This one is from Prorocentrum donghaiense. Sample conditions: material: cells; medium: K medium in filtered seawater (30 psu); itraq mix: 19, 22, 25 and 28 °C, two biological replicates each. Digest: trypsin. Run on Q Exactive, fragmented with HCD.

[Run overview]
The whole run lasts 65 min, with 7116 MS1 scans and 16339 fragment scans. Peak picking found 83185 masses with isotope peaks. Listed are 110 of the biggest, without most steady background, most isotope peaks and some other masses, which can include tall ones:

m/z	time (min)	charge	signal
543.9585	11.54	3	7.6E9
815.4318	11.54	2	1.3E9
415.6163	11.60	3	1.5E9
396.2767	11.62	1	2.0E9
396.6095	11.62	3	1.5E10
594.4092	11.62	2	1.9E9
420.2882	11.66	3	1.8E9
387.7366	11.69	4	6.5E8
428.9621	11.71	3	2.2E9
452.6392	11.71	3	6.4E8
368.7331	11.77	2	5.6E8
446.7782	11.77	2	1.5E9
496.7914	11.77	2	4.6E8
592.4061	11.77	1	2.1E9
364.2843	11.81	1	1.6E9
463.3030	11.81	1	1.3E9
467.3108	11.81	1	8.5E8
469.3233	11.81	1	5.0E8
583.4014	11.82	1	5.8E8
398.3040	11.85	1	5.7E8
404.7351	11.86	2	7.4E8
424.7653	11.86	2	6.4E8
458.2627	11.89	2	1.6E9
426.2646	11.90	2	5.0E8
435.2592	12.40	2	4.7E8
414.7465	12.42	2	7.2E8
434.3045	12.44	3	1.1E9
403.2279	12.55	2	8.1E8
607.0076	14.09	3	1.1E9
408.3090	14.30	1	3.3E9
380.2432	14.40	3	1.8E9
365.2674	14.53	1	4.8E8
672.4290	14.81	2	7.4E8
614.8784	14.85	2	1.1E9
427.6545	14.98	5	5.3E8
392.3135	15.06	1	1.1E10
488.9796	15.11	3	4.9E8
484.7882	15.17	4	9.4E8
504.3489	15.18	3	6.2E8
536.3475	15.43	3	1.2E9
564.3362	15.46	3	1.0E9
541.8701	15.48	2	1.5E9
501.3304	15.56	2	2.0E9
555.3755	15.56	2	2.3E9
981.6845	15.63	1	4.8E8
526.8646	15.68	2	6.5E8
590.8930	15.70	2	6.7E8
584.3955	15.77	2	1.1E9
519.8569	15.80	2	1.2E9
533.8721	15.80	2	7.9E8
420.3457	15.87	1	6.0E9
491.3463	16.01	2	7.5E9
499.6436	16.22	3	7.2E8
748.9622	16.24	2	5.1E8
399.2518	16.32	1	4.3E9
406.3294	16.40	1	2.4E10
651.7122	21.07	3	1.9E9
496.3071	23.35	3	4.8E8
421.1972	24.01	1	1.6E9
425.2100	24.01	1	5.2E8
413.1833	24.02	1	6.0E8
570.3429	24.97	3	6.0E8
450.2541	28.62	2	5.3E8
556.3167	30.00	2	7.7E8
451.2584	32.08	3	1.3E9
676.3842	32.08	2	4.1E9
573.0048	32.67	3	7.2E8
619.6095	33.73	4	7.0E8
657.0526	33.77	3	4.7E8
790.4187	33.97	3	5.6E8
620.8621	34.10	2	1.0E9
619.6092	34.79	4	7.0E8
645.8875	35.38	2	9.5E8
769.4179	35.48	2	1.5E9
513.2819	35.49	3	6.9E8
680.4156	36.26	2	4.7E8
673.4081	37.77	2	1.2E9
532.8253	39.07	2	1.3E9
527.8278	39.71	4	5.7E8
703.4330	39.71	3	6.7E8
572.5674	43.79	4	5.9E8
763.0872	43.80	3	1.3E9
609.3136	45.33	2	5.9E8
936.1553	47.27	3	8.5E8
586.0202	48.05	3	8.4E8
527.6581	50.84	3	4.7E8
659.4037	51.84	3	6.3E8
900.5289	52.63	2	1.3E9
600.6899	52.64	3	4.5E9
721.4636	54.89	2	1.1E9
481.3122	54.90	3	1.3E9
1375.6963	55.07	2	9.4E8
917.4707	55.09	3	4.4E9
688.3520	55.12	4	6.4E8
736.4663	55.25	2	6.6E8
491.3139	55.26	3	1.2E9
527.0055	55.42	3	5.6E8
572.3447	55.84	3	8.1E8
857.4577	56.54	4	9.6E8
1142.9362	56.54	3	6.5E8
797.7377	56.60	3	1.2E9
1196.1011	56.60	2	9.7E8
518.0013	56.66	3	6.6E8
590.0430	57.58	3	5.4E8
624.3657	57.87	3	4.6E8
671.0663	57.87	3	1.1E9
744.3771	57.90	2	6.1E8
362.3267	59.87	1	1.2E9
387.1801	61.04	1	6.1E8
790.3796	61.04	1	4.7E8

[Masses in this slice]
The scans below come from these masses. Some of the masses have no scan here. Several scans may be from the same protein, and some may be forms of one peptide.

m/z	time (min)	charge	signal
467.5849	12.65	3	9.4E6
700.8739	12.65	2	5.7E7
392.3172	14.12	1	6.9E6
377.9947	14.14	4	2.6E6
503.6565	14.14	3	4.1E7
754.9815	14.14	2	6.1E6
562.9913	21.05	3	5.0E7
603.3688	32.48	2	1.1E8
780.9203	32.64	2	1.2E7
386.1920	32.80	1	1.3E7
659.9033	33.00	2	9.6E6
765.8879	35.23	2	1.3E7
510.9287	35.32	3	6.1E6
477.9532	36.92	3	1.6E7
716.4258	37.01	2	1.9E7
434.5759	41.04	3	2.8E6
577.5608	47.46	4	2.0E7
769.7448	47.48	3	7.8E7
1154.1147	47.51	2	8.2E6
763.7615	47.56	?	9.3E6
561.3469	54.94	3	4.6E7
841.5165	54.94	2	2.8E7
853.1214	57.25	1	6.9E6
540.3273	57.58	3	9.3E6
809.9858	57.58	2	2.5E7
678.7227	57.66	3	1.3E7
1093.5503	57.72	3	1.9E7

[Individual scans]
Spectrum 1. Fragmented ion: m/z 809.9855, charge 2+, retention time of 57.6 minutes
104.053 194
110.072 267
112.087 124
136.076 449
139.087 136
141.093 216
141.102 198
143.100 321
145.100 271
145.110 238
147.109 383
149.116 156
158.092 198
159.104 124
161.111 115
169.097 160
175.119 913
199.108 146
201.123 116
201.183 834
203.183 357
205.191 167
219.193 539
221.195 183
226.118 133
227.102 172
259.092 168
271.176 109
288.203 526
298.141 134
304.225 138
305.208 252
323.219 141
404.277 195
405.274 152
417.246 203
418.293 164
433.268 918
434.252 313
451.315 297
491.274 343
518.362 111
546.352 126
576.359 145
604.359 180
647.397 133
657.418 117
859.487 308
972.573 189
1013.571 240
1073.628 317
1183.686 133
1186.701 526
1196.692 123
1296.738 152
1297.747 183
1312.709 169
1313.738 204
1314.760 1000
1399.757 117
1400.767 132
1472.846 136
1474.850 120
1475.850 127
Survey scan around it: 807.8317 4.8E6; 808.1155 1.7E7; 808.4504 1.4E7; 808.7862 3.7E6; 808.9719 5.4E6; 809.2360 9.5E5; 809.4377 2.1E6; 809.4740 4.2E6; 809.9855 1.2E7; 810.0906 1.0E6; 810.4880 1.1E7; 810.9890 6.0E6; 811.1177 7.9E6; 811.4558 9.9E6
Best candidate: (+304.21)-QLTISLLEELR, 0.99
From: RING-type E3 ubiquitin transferase (PCOR1329_LOCUS53817, A0ABN9V1Y4, Prorocentrum cordatum)
Ions assigned:
y1: 175.119
y2: 288.203
y3: 417.246
y7: 859.487
y8: 972.573
y9: 1073.628
y10: 1186.701
b1: 433.268
b2: 546.352
b3: 647.397
y1-17: 158.092
y2-17: 271.176
a1: 405.274
a2: 518.362
immonium R-17: 112.087

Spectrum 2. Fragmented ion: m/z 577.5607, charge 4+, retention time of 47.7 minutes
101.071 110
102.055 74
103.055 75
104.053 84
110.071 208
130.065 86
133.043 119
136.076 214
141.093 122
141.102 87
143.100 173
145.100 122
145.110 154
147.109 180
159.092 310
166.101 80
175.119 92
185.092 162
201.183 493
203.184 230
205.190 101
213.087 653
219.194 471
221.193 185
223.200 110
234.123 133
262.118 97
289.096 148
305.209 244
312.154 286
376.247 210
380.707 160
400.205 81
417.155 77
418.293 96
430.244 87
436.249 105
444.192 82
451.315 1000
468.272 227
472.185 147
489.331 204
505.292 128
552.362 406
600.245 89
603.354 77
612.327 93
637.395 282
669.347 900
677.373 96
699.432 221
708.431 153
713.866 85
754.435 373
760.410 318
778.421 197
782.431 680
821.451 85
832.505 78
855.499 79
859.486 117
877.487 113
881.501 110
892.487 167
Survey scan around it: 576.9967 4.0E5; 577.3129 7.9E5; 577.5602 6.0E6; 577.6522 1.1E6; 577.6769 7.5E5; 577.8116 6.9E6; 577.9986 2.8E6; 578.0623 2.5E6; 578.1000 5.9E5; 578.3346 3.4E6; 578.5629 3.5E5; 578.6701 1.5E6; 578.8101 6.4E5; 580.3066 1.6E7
Best candidate: (+304.21)-YSGGLVPDVC(+57.02)QQFTK(+304.21), 0.99
From: fructose-bisphosphatase (PCOR1329_LOCUS69650, A0ABN9WTR9, Prorocentrum cordatum)
Ions assigned:
y1: 451.315
y2: 552.362
y3: 699.432
y9^2: 713.866
b1: 468.272
b3: 612.327
b4: 669.347
b5: 782.431
b6: 881.501
a5: 754.435
VPD internal: 312.154
C(+57.02)QQ internal: 417.155
PDVC(+57.02) internal: 472.185
PDVC(+57.02)Q internal: 600.245
immonium Q: 101.071
immonium C(cam): 133.043
immonium Y: 136.076
whole tag: 305.209

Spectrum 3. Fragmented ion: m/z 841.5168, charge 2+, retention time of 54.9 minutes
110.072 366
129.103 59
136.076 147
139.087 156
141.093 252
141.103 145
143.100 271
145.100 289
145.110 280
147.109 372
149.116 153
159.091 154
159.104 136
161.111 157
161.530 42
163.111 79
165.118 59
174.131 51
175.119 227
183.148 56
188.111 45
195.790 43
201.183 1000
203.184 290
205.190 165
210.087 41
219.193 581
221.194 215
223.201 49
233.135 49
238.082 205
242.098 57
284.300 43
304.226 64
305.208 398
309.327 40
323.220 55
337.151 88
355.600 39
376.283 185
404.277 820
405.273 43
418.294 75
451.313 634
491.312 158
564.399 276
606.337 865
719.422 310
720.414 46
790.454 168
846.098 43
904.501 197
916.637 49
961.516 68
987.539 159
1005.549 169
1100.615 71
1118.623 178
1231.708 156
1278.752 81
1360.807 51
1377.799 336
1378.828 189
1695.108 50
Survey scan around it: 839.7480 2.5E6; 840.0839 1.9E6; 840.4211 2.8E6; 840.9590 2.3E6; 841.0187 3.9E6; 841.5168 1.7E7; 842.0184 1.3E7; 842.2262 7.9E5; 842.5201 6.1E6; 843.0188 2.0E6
Best candidate: (+304.21)-VSDIANTLLK(+304.21), 0.99
From: (d)CMP kinase (PCOR1329_LOCUS81062, A0ABN9XYW6, Prorocentrum cordatum)
Ions assigned:
y1: 451.313
y2: 564.399
y9: 1278.752
b1: 404.277
b2: 491.312
b3: 606.337
b4: 719.422
b5: 790.454
b6: 904.501
b7: 1005.549
b8: 1118.623
b9: 1231.708
b7-18: 987.539
b8-18: 1100.615
a1: 376.283
whole tag: 305.208

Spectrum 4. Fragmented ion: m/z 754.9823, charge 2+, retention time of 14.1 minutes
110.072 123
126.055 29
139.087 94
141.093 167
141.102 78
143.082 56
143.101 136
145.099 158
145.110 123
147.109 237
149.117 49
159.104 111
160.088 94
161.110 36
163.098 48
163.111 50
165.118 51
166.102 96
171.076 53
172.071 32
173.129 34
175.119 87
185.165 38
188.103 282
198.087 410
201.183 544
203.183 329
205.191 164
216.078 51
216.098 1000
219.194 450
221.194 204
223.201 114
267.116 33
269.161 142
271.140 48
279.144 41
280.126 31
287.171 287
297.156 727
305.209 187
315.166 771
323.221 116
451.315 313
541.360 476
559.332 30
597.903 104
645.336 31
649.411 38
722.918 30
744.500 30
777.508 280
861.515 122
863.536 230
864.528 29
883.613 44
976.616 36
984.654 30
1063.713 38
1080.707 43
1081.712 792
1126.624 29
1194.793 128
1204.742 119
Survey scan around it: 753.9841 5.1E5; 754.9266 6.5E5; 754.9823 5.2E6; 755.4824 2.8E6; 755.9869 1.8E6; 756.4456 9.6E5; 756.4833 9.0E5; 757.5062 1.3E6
Best candidate: NTVIPTK(+304.21)K(+304.21), 0.99
From: Uncharacterized protein (PCOR1329_LOCUS55976, A0ABN9V9W4, Prorocentrum cordatum)
Ions assigned:
y1: 451.315
y2: 883.613
y3: 984.654
y4: 1081.712
y4^2: 541.360
y5: 1194.793
y5^2: 597.903
b2: 216.098
b3: 315.166
y4-18: 1063.713
b2-18: 198.087
b3-18: 297.156
a2: 188.103
a3: 287.171
whole tag: 305.209

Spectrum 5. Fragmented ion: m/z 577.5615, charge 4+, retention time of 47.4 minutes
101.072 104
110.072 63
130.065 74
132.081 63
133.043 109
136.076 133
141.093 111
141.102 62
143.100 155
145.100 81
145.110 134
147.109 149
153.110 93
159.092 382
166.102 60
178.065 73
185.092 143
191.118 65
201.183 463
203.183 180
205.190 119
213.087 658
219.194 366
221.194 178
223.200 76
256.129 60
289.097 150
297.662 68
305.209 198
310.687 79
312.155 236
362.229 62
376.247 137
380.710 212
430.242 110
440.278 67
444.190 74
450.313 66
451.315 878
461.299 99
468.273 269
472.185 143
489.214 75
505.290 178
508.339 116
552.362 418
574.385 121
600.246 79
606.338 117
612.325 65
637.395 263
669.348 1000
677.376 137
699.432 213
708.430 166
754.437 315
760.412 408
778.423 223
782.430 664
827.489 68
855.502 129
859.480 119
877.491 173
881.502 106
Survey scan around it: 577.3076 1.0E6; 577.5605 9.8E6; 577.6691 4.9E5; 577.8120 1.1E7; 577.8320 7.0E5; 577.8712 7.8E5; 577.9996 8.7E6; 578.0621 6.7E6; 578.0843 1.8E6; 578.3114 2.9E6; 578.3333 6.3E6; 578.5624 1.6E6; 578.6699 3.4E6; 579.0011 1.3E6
Same precursor as scan 2 and at about the same time. The peaks in common include scan 2's b1, b3, b4, b5, b6, y1, y2 and y3.
Best candidate: (+304.21)-YSGGLVPDVC(+57.02)QQFTK(+304.21), 0.99
From: fructose-bisphosphatase (PCOR1329_LOCUS69650, A0ABN9WTR9, Prorocentrum cordatum)
Ions assigned:
y1: 451.315
y2: 552.362
y3: 699.432
y4: 827.489
b1: 468.273
b3: 612.325
b4: 669.348
b5: 782.430
b6: 881.502
a1: 440.278
a5: 754.437
VPD internal: 312.155
PDVC(+57.02) internal: 472.185
immonium Q: 101.072
immonium C(cam): 133.043
immonium Y: 136.076
whole tag: 305.209

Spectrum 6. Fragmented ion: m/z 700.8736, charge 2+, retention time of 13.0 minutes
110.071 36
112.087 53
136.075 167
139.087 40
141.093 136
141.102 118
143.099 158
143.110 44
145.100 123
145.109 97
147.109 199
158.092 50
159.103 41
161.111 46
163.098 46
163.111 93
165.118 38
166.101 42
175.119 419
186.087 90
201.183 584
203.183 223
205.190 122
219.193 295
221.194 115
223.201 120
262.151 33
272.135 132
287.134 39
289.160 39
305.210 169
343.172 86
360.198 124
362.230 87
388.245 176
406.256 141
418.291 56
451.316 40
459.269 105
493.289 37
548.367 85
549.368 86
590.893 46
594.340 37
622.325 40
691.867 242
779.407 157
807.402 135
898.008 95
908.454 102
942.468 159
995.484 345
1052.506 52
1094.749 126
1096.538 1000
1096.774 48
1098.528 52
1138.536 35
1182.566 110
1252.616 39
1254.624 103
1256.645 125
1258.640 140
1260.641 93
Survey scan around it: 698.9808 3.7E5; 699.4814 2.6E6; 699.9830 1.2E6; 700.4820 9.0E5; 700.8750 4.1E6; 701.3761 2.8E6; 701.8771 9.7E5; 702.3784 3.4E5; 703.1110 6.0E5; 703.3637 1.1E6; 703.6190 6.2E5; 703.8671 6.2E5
Best candidate: (+304.21)-TSTGQYVANR, 0.99
From: proteasome endopeptidase complex (PCOR1329_LOCUS77248, A0ABN9XJ55, Prorocentrum cordatum)
Ions assigned:
y1: 175.119
y2: 289.160
y3: 360.198
y4: 459.269
y5: 622.325
y7: 807.402
y8: 908.454
y9: 995.484
b1: 406.256
b2: 493.289
b3: 594.340
b5: 779.407
b6: 942.468
y1-17: 158.092
y2-17: 272.135
y3-17: 343.172
parent-18^2: 691.867
TGQ internal: 287.134
immonium R-17: 112.087
immonium Y: 136.075
whole tag: 305.210

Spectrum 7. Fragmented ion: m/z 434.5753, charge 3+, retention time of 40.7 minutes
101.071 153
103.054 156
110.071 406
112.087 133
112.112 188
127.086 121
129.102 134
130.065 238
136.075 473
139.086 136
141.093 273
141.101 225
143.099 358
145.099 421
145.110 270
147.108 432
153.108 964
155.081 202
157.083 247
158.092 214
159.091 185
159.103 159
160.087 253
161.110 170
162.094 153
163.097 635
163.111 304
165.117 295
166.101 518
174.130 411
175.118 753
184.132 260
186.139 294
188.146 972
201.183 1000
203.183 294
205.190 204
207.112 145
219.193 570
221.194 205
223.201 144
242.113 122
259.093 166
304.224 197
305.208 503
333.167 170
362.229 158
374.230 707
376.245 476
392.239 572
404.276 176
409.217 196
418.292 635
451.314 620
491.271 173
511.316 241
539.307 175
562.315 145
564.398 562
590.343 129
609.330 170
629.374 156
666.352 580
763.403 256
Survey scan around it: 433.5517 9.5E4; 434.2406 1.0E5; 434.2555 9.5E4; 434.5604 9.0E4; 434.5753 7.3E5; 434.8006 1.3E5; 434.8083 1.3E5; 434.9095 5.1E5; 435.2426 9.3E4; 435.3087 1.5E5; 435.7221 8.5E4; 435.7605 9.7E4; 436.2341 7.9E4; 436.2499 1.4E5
Best candidate: (+304.21)-SFPGSISFR, 0.90
From: AB hydrolase-1 domain-containing protein (PCOR1329_LOCUS13080, A0ABN9QQ52, Prorocentrum cordatum)
Ions assigned:
y1: 175.118
y3: 409.217
y5: 609.330
y6: 666.352
y7: 763.403
b1: 392.239
b2: 539.307
y1-17: 158.092
a2: 511.316
immonium R-17: 112.087
whole tag: 305.208

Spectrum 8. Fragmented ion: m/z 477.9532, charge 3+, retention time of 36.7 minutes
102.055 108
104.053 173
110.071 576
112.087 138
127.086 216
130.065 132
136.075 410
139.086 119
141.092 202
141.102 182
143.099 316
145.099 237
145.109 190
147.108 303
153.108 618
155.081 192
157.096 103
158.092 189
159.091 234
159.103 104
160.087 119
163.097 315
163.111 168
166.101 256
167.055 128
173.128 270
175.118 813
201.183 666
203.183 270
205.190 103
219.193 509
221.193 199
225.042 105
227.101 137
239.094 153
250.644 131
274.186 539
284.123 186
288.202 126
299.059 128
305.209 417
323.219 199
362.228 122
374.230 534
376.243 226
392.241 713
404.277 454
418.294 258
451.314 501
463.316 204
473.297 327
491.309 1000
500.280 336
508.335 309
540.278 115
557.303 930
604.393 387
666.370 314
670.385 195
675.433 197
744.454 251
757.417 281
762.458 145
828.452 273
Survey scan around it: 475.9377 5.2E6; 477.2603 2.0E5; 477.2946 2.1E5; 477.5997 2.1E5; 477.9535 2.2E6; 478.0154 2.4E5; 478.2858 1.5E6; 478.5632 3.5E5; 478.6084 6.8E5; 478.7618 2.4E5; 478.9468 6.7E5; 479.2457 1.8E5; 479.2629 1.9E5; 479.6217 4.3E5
Best candidate: (+304.21)-SVIASLGPEVR, 0.99
From: Uncharacterized protein (PCOR1329_LOCUS20268, A0ABN9RG85, Prorocentrum cordatum)
Ions assigned:
y1: 175.118
y2: 274.186
y4: 500.280
y4^2: 250.644
y5: 557.303
y6: 670.385
y7: 757.417
y8: 828.452
b1: 392.241
b2: 491.309
b3: 604.393
b4: 675.433
b5: 762.458
y1-17: 158.092
y5-17: 540.278
b2-18: 473.297
b5-18: 744.454
a2: 463.316
GPE internal: 284.123
immonium E: 102.055
immonium R-17: 112.087
whole tag: 305.209

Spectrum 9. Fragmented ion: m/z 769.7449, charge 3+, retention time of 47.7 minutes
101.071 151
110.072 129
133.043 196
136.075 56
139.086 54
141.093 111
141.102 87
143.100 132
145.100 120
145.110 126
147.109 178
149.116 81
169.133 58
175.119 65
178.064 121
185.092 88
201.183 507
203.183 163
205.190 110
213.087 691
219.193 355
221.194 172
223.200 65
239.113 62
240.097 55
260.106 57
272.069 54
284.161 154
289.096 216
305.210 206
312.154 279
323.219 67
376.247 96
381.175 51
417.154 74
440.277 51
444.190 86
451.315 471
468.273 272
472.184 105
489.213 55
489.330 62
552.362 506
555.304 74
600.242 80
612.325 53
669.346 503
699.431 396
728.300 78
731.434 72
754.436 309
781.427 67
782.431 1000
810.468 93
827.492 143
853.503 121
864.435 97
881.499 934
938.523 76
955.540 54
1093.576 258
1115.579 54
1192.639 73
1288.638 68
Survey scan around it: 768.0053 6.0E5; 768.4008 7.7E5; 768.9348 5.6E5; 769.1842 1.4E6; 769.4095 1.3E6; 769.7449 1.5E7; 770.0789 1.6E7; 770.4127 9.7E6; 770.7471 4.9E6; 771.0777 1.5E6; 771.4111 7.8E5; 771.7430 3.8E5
The same neutral mass as scan 2, at another charge and at about the same time. Recurring here: scan 2's b1, b3, b4, b5, b6, y1, y2 and y3.
Best candidate: (+304.21)-YSGGLVPDVC(+57.02)QQFTK(+304.21), 0.99
From: fructose-bisphosphatase (PCOR1329_LOCUS69650, A0ABN9WTR9, Prorocentrum cordatum)
Ions assigned:
y1: 451.315
y2: 552.362
y3: 699.431
y4: 827.492
y5: 955.540
y6: 1115.579
b1: 468.273
b2: 555.304
b3: 612.325
b4: 669.346
b5: 782.431
b6: 881.499
b8: 1093.576
b9: 1192.639
y4-17: 810.468
y5-17: 938.523
a1: 440.277
a5: 754.436
a6: 853.503
PD-28 internal: 185.092
PD internal: 213.087
VC(+57.02) internal: 260.106
C(+57.02)Q internal: 289.096
VPD internal: 312.154
C(+57.02)QQ internal: 417.154
PDVC(+57.02) internal: 472.184
PDVC(+57.02)Q internal: 600.242
PDVC(+57.02)QQ internal: 728.300
immonium Q: 101.071
immonium C(cam): 133.043
immonium Y: 136.075
whole tag: 305.210

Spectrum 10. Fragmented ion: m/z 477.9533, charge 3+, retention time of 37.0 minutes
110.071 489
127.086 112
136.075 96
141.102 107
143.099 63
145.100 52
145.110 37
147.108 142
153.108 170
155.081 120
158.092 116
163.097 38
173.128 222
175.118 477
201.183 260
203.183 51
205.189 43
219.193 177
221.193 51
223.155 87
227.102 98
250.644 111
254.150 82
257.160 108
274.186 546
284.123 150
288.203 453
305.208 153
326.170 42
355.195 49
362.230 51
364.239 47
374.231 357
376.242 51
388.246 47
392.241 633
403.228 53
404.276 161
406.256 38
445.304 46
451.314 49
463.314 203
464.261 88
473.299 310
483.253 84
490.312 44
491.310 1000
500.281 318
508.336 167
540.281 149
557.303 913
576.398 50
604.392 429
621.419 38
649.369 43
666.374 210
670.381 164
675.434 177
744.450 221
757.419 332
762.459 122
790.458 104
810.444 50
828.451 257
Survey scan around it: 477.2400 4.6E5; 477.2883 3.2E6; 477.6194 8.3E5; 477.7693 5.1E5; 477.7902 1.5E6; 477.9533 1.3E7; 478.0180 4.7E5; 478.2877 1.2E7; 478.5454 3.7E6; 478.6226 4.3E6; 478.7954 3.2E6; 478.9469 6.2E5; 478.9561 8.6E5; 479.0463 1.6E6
Same precursor as scan 8 and at about the same time. Recurring here: scan 8's y1, y2, y4, y4^2, y5, y6, y7 and y8.
Best candidate: (+304.21)-SVIASLGPEVR, 0.99
From: Uncharacterized protein (PCOR1329_LOCUS20268, A0ABN9RG85, Prorocentrum cordatum)
Ions assigned:
y1: 175.118
y2: 274.186
y3: 403.228
y4: 500.281
y4^2: 250.644
y5: 557.303
y6: 670.381
y7: 757.419
y8: 828.451
b1: 392.241
b2: 491.310
b3: 604.392
b4: 675.434
b5: 762.459
y1-17: 158.092
y2-17: 257.160
y4-17: 483.253
y5-17: 540.281
y8-18: 810.444
b2-18: 473.299
b5-18: 744.450
a2: 463.314
a3: 576.398
GP-28 internal: 127.086
GP internal: 155.081
PE internal: 227.102
GPE internal: 284.123
PEV internal: 326.170
SLGP internal: 355.195

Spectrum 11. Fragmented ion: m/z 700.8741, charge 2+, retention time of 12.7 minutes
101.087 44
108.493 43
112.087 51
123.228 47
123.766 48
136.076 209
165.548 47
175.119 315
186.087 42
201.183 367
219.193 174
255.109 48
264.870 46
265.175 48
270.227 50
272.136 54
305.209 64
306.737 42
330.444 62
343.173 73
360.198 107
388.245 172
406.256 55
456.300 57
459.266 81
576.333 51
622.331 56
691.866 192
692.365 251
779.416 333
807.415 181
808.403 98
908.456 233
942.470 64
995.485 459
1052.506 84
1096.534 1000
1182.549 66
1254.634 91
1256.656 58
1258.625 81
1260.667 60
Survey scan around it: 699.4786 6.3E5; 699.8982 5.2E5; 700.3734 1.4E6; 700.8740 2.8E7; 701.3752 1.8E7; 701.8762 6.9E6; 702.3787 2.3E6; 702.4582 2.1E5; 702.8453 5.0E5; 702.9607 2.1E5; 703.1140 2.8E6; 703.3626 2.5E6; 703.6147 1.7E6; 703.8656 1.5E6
The same precursor as scan 6 and at about the same time. Recurring here: scan 6's b6, y1, y3, y4, y5, y7, y8 and y9.
Best candidate: (+304.21)-TSTGQYVANR, 0.99
From: proteasome endopeptidase complex (PCOR1329_LOCUS77248, A0ABN9XJ55, Prorocentrum cordatum)
Ions assigned:
y1: 175.119
y3: 360.198
y4: 459.266
y5: 622.331
y7: 807.415
y8: 908.456
y9: 995.485
b1: 406.256
b5: 779.416
b6: 942.470
y2-17: 272.136
y3-17: 343.173
b3-18: 576.333
parent-18^2: 691.866
parent-17^2: 692.365
GQ internal: 186.087
immonium R-17: 112.087
immonium Y: 136.076

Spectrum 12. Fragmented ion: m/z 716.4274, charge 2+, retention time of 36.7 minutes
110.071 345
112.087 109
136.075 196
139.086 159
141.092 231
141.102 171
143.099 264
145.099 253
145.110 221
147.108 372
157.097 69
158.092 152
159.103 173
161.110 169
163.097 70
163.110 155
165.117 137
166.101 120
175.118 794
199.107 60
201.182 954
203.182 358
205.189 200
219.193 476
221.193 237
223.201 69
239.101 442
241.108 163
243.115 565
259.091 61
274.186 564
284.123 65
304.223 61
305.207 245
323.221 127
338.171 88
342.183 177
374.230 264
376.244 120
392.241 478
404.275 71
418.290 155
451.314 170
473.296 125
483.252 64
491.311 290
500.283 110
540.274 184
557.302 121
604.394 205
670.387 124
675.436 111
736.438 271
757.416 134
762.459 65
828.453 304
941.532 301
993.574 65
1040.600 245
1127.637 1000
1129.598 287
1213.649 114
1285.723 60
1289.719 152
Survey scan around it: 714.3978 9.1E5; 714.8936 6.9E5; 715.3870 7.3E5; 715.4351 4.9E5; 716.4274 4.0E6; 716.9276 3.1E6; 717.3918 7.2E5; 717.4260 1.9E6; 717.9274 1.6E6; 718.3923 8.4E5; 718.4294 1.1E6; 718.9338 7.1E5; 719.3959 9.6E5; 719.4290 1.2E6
Same neutral mass as scan 10, in a different charge state and at about the same time. Recurring here: scan 10's b5, y1, y2, y4, y5, y6, y7 and y8.
Best candidate: (+304.21)-SVIASLGPEVR, 0.99
From: Uncharacterized protein (PCOR1329_LOCUS20268, A0ABN9RG85, Prorocentrum cordatum)
Ions assigned:
y1: 175.118
y2: 274.186
y4: 500.283
y5: 557.302
y6: 670.387
y7: 757.416
y8: 828.453
y9: 941.532
y10: 1040.600
b1: 392.241
b2: 491.311
b3: 604.394
b4: 675.436
b5: 762.459
y1-17: 158.092
y4-17: 483.252
y5-17: 540.274
b2-18: 473.296
GPE internal: 284.123
immonium R-17: 112.087

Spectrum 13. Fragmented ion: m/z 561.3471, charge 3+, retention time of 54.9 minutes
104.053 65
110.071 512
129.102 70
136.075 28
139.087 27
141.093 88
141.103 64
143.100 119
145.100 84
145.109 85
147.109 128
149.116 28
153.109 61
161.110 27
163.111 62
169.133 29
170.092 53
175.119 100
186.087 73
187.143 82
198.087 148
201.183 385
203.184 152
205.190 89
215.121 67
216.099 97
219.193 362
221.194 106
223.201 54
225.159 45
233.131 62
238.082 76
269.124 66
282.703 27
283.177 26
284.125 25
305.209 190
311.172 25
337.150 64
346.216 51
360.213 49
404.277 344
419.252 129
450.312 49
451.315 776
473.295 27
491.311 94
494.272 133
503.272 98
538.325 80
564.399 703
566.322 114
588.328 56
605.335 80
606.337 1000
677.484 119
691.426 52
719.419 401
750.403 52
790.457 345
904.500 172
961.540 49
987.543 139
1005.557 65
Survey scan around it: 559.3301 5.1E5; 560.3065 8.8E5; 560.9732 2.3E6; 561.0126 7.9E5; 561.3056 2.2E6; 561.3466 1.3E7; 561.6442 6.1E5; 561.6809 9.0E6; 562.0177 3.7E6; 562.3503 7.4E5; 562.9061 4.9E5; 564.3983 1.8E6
Same neutral mass as scan 3, in a different charge state and at about the same time. Shared peaks include scan 3's b2, b3, b4, b5, b6, b7, y1 and y2.
Best candidate: (+304.21)-VSDIANTLLK(+304.21), 0.99
From: (d)CMP kinase (PCOR1329_LOCUS81062, A0ABN9XYW6, Prorocentrum cordatum)
Ions assigned:
y1: 451.315
y2: 564.399
y2^2: 282.703
y3: 677.484
b1: 404.277
b2: 491.311
b3: 606.337
b4: 719.419
b5: 790.457
b6: 904.500
b7: 1005.557
b2-18: 473.295
b3-18: 588.328
b7-18: 987.543
a4: 691.426
AN internal: 186.087
NT-18 internal: 198.087
NT internal: 216.099
whole tag: 305.209

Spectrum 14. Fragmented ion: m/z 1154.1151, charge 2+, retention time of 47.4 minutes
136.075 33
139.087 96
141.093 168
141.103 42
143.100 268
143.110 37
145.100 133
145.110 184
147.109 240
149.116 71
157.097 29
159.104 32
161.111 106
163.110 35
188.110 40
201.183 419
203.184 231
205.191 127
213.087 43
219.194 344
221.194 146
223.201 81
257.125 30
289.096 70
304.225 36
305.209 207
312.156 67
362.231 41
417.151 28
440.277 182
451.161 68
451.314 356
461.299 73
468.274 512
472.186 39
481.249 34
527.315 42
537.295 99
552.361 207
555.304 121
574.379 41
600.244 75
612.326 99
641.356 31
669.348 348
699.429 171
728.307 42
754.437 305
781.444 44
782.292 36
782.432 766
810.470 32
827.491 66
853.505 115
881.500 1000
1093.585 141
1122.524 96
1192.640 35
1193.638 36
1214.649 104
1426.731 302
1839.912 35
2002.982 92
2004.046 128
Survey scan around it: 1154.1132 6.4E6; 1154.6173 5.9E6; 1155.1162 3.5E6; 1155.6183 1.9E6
The same neutral mass as scan 5, in a different charge state and at about the same time. Recurring here: that scan's b3, b4, b5, b6, y1, y2, y3 and y4.
Best candidate: (+304.21)-YSGGLVPDVC(+57.02)QQFTK(+304.21), 0.99
From: fructose-bisphosphatase (PCOR1329_LOCUS69650, A0ABN9WTR9, Prorocentrum cordatum)
Ions assigned:
y1: 451.314
y2: 552.361
y3: 699.429
y4: 827.491
y7: 1214.649
y9: 1426.731
b1: 468.274
b2: 555.304
b3: 612.326
b4: 669.348
b5: 782.432
b6: 881.500
b8: 1093.585
b9: 1192.640
y4-17: 810.470
b2-18: 537.295
a1: 440.277
a2: 527.315
a4: 641.356
a5: 754.437
a6: 853.505
PD internal: 213.087
QQ internal: 257.125
C(+57.02)Q internal: 289.096
VPD internal: 312.156
C(+57.02)QQ internal: 417.151
PDVC(+57.02) internal: 472.186
PDVC(+57.02)Q internal: 600.244
immonium Y: 136.075
whole tag: 305.209
b9 iso1: 1193.638

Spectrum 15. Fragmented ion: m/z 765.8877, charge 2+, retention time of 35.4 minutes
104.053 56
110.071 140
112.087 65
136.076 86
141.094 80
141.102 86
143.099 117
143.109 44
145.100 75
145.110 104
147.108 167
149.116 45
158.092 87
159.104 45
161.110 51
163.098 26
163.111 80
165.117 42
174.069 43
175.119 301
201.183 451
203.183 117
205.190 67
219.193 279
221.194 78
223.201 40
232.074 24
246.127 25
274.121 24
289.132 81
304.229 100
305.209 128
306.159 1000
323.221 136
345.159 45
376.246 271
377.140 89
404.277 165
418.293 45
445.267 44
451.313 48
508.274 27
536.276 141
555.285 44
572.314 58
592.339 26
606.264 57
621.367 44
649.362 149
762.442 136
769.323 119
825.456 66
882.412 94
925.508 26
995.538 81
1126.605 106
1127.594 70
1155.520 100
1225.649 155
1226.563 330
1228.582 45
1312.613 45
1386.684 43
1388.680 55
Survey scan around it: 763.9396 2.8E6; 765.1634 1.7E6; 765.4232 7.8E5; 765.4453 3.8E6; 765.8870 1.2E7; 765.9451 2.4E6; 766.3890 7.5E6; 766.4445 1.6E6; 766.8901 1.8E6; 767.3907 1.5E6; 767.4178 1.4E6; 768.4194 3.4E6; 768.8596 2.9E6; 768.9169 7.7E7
Best candidate: (+304.21)-AC(+57.02)IIYGGADMR, 0.95
From: RNA helicase (PCOR1329_LOCUS44222, A0ABN9U1S2, Prorocentrum cordatum)
Ions assigned:
y1: 175.119
y2: 306.159
y6: 606.264
y7: 769.323
y8: 882.412
y10: 1155.520
b1: 376.246
b2: 536.276
b3: 649.362
b4: 762.442
b5: 925.508
y1-17: 158.092
y2-17: 289.132
a3: 621.367
immonium M: 104.053
immonium R-17: 112.087
immonium Y: 136.076
whole tag: 305.209

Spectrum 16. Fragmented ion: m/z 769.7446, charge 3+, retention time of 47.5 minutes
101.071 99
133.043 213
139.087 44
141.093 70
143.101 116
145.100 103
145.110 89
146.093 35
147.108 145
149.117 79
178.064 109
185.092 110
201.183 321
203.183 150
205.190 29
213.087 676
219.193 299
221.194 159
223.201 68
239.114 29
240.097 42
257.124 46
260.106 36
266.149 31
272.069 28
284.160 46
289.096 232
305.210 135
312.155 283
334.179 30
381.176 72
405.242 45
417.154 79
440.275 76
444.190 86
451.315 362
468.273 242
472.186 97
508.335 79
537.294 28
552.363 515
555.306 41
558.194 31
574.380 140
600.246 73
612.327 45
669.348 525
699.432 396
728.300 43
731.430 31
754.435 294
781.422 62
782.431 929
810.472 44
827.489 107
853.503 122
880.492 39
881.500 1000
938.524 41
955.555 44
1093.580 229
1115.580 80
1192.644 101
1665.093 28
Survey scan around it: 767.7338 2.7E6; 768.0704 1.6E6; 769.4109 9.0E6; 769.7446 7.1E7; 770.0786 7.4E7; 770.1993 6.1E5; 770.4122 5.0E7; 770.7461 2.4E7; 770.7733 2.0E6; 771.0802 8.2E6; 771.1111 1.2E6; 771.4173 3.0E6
The same precursor as scan 9 and at about the same time. The peaks in common include that scan's b8, b9, y1, y2, y3, y4, y5 and y6.
Best candidate: (+304.21)-YSGGLVPDVC(+57.02)QQFTK(+304.21), 0.99
From: fructose-bisphosphatase (PCOR1329_LOCUS69650, A0ABN9WTR9, Prorocentrum cordatum)
Ions assigned:
y1: 451.315
y2: 552.363
y3: 699.432
y4: 827.489
y5: 955.555
y6: 1115.580
b1: 468.273
b2: 555.306
b3: 612.327
b4: 669.348
b5: 782.431
b6: 881.500
b8: 1093.580
b9: 1192.644
y4-18^2: 405.242
y5-17: 938.524
b2-18: 537.294
a1: 440.275
a5: 754.435
a6: 853.503
PD-28 internal: 185.092
PD internal: 213.087
QQ internal: 257.124
VC(+57.02) internal: 260.106
C(+57.02)Q internal: 289.096
VPD internal: 312.155
C(+57.02)QQ internal: 417.154
PDVC(+57.02) internal: 472.186
PDVC(+57.02)Q internal: 600.246
PDVC(+57.02)QQ internal: 728.300
immonium Q: 101.071
immonium C(cam): 133.043
whole tag: 305.210

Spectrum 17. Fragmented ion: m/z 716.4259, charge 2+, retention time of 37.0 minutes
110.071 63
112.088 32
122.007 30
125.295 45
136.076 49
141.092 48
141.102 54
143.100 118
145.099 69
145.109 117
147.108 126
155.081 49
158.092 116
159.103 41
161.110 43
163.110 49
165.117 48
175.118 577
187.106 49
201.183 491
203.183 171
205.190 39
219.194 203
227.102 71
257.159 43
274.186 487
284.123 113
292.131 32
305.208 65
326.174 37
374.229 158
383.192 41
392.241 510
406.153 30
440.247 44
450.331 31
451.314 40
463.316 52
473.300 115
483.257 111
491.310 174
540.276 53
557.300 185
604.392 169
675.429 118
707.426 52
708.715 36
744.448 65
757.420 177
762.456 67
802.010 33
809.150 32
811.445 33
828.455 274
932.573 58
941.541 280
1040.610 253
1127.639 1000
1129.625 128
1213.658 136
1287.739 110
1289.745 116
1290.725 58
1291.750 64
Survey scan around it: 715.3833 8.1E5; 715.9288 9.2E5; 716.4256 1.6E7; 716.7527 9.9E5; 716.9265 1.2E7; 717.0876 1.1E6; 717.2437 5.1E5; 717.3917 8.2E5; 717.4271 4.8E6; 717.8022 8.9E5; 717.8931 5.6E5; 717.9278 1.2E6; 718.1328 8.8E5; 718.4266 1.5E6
The same neutral mass as scan 8, in a different charge state and at about the same time. The peaks in common include that scan's b3, b4, b5, y1, y2, y5, y7 and y8.
Best candidate: (+304.21)-SVIASLGPEVR, 0.99
From: Uncharacterized protein (PCOR1329_LOCUS20268, A0ABN9RG85, Prorocentrum cordatum)
Ions assigned:
y1: 175.118
y2: 274.186
y5: 557.300
y7: 757.420
y8: 828.455
y9: 941.541
y10: 1040.610
b1: 392.241
b2: 491.310
b3: 604.392
b4: 675.429
b5: 762.456
b7: 932.573
y1-17: 158.092
y2-17: 257.159
y4-17: 483.257
y5-17: 540.276
b2-18: 473.300
b5-18: 744.448
a2: 463.316
parent-18^2: 707.426
GP internal: 155.081
PE internal: 227.102
GPE internal: 284.123
GPEV internal: 383.192
immonium R-17: 112.088
whole tag: 305.208

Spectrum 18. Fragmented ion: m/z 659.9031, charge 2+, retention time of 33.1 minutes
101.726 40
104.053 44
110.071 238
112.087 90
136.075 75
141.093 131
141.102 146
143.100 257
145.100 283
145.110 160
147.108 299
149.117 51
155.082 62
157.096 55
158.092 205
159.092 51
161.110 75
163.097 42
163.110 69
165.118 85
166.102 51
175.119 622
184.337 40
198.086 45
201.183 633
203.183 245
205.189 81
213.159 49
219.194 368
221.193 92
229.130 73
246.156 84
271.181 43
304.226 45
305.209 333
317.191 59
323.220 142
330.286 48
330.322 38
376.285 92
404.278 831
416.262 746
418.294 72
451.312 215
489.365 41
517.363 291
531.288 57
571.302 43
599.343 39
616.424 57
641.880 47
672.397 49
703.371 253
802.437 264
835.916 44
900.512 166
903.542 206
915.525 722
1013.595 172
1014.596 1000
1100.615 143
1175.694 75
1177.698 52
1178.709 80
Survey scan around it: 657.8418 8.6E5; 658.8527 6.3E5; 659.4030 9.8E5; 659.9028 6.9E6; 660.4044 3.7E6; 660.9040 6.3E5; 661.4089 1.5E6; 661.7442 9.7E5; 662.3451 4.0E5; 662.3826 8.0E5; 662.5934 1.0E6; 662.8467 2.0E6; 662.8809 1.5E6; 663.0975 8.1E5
Best candidate: (+304.21)-VLVATDVAAR, 0.99
From: RNA helicase (PCOR1329_LOCUS44222, A0ABN9U1S2, Prorocentrum cordatum)
Ions assigned:
y1: 175.119
y2: 246.156
y3: 317.191
y4: 416.262
y5: 531.288
y7: 703.371
y8: 802.437
y9: 915.525
b1: 404.278
b2: 517.363
b3: 616.424
b6: 903.542
y1-17: 158.092
y2-17: 229.130
a1: 376.285
a2: 489.365
LV internal: 213.159
immonium R-17: 112.087
whole tag: 305.209

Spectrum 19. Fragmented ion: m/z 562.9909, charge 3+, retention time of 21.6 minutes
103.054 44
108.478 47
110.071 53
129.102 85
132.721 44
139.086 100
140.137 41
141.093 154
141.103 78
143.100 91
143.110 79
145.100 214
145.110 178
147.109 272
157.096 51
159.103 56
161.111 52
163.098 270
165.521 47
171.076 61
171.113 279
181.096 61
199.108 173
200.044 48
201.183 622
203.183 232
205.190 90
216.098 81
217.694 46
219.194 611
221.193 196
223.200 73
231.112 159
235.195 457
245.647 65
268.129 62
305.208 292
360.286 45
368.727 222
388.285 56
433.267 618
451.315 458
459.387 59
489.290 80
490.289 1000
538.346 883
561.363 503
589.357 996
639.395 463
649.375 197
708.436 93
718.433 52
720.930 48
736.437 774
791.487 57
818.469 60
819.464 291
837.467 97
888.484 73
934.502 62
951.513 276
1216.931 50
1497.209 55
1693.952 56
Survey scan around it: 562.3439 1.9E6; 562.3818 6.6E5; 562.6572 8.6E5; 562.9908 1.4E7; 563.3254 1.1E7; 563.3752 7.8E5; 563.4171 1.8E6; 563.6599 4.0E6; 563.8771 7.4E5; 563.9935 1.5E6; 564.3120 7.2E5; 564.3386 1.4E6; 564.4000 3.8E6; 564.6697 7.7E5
Best candidate: (+304.21)-QGVFTNPTSK(+304.21), 0.99
From: fructose-bisphosphatase (PCOR1329_LOCUS69650, A0ABN9WTR9, Prorocentrum cordatum)
Ions assigned:
y1: 451.315
y2: 538.346
y3: 639.395
y4^2: 368.727
b1: 433.267
b2: 490.289
b3: 589.357
b5: 837.467
b6: 951.513
y4-18: 718.433
b5-18: 819.464
a3: 561.363
GV-28 internal: 129.102
GV internal: 157.096
PT-28 internal: 171.113
PT-18 internal: 181.096
PT internal: 199.108
TN internal: 216.098
whole tag: 305.208

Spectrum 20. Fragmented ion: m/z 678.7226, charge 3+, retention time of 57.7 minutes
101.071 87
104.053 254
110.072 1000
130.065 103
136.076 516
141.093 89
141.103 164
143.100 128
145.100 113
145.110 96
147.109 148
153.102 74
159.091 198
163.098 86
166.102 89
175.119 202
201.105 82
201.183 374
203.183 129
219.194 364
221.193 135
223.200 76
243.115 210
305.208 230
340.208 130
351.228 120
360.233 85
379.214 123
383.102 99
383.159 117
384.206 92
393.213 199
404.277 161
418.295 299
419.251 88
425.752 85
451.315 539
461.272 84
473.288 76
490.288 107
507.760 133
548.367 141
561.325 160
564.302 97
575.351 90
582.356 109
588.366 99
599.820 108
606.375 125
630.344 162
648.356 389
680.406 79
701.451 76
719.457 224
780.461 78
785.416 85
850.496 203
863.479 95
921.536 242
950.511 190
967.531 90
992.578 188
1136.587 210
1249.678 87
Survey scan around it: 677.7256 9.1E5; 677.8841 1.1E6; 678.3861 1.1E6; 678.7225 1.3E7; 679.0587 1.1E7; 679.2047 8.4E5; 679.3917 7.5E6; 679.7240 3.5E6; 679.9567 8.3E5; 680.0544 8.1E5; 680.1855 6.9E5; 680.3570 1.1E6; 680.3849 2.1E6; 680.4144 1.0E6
Best candidate: (+304.21)-ITSLMAAVYTPMK(+304.21), 0.99
From: N-acetylneuraminate lyase (PCOR1329_LOCUS5009, A0ABN9PUE5, Prorocentrum cordatum)
Ions assigned:
y1: 451.315
y2: 582.356
y3^2: 340.208
y4: 780.461
b1: 418.295
b3: 606.375
b4: 719.457
b5: 850.496
b6: 921.536
b7: 992.578
b3-18: 588.366
b4-18: 701.451
immonium M: 104.053
immonium Y: 136.076

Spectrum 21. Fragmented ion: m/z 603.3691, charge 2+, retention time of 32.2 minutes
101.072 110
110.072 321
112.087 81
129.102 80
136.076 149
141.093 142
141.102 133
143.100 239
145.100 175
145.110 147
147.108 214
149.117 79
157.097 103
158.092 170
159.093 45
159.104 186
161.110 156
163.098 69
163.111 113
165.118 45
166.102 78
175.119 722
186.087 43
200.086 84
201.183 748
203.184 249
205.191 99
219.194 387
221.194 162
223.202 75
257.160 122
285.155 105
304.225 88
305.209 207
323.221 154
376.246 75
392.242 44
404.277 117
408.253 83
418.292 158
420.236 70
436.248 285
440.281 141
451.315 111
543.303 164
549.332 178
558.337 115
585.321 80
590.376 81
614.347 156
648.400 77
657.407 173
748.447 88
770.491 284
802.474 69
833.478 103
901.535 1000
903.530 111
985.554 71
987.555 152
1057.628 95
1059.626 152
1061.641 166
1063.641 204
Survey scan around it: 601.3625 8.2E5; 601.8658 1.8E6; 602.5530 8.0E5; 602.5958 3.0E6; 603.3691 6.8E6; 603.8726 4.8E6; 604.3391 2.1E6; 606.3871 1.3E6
Best candidate: (+304.21)-MLVQGVVR, 0.70; alternatively something unlisted, 0.30
From: HTH OST-type domain-containing protein (PCOR1329_LOCUS42381, A0ABN9TU88, Prorocentrum cordatum), if the peptide is right
Ions assigned:
y1: 175.119
y5: 558.337
y6: 657.407
y7: 770.491
b1: 436.248
b2: 549.332
b3: 648.400
b5: 833.478
y1-17: 158.092
y2-17: 257.160
a1: 408.253
VQG internal: 285.155
immonium Q: 101.072
immonium R-17: 112.087
whole tag: 305.209

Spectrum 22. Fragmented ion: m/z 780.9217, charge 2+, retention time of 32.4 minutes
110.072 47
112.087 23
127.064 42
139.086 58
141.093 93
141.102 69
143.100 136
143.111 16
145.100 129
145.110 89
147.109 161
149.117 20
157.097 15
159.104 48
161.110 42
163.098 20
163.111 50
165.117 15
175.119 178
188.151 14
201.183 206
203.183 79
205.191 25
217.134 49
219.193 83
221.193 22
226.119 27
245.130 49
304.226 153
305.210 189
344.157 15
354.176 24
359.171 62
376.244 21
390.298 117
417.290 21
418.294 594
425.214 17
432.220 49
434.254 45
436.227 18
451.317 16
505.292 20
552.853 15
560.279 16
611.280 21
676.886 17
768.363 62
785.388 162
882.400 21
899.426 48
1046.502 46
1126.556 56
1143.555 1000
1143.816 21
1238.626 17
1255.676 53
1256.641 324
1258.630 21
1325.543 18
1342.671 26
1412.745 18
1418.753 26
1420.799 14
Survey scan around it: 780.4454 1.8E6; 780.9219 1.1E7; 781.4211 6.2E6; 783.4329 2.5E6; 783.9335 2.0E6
Best candidate: (+304.21)-LPFNPQQAGER, 0.95
From: HTH OST-type domain-containing protein (PCOR1329_LOCUS42381, A0ABN9TU88, Prorocentrum cordatum)
Ions assigned:
y1: 175.119
y4: 432.220
y5: 560.279
y7: 785.388
y8: 899.426
y9: 1046.502
y10: 1143.555
b1: 418.294
y3-17: 344.157
y7-17: 768.363
y8-17: 882.400
a1: 390.298
PF-28 internal: 217.134
PQ internal: 226.119
PF internal: 245.130
PQQ internal: 354.176
PFN internal: 359.171
PQQA internal: 425.214
PQQAGE internal: 611.280
immonium R-17: 112.087
whole tag: 305.210

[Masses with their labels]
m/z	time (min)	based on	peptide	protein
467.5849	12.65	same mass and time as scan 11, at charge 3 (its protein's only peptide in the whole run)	(+304.21)-TSTGQYVANR	proteasome endopeptidase complex (A0ABN9XJ55) (rests on one peptide)
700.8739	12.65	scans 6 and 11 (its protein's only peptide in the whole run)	(+304.21)-TSTGQYVANR	proteasome endopeptidase complex (A0ABN9XJ55) (rests on one peptide)
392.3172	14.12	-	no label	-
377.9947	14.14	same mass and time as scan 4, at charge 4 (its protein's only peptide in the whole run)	NTVIPTK(+304.21)K(+304.21)	Uncharacterized protein (A0ABN9V9W4) (rests on one peptide)
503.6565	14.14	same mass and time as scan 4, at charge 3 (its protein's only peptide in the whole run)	NTVIPTK(+304.21)K(+304.21)	Uncharacterized protein (A0ABN9V9W4) (rests on one peptide)
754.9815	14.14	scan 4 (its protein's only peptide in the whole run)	NTVIPTK(+304.21)K(+304.21)	Uncharacterized protein (A0ABN9V9W4) (rests on one peptide)
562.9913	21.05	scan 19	(+304.21)-QGVFTNPTSK(+304.21)	fructose-bisphosphatase (A0ABN9WTR9)
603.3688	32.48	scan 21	(+304.21)-MLVQGVVR (uncertain)	HTH OST-type domain-containing protein (A0ABN9TU88), if the peptide is right
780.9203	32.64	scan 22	(+304.21)-LPFNPQQAGER	HTH OST-type domain-containing protein (A0ABN9TU88)
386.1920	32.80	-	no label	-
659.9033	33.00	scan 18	(+304.21)-VLVATDVAAR	RNA helicase (A0ABN9U1S2)
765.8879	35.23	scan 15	(+304.21)-AC(+57.02)IIYGGADMR	RNA helicase (A0ABN9U1S2)
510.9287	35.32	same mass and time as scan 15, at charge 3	(+304.21)-AC(+57.02)IIYGGADMR	RNA helicase (A0ABN9U1S2)
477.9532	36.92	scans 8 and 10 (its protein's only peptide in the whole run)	(+304.21)-SVIASLGPEVR	Uncharacterized protein (A0ABN9RG85) (rests on one peptide)
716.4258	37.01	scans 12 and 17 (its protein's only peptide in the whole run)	(+304.21)-SVIASLGPEVR	Uncharacterized protein (A0ABN9RG85) (rests on one peptide)
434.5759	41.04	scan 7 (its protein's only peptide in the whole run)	(+304.21)-SFPGSISFR	AB hydrolase-1 domain-containing protein (A0ABN9QQ52) (rests on one peptide)
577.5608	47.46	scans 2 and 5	(+304.21)-YSGGLVPDVC(+57.02)QQFTK(+304.21)	fructose-bisphosphatase (A0ABN9WTR9)
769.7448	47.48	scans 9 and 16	(+304.21)-YSGGLVPDVC(+57.02)QQFTK(+304.21)	fructose-bisphosphatase (A0ABN9WTR9)
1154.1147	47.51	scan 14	(+304.21)-YSGGLVPDVC(+57.02)QQFTK(+304.21)	fructose-bisphosphatase (A0ABN9WTR9)
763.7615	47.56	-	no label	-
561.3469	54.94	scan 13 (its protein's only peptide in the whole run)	(+304.21)-VSDIANTLLK(+304.21)	(d)CMP kinase (A0ABN9XYW6) (rests on one peptide)
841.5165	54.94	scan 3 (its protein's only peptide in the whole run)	(+304.21)-VSDIANTLLK(+304.21)	(d)CMP kinase (A0ABN9XYW6) (rests on one peptide)
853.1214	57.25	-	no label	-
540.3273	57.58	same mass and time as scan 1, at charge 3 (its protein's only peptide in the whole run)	(+304.21)-QLTISLLEELR	RING-type E3 ubiquitin transferase (A0ABN9V1Y4) (rests on one peptide)
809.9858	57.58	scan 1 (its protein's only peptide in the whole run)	(+304.21)-QLTISLLEELR	RING-type E3 ubiquitin transferase (A0ABN9V1Y4) (rests on one peptide)
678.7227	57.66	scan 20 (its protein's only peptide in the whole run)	(+304.21)-ITSLMAAVYTPMK(+304.21)	N-acetylneuraminate lyase (A0ABN9PUE5) (rests on one peptide)
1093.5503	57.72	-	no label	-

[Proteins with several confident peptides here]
- Scans 2, 5, 9, 14, 16 and 19: 2 peptides of fructose-bisphosphatase (PCOR1329_LOCUS69650, A0ABN9WTR9, Prorocentrum cordatum). These scans cover residues 480-494 and 496-505 of its 576 residues.
- Scans 15 and 18: 2 peptides of RNA helicase (PCOR1329_LOCUS44222, A0ABN9U1S2, Prorocentrum cordatum). These scans cover residues 144-154 and 345-354 of its 407 residues.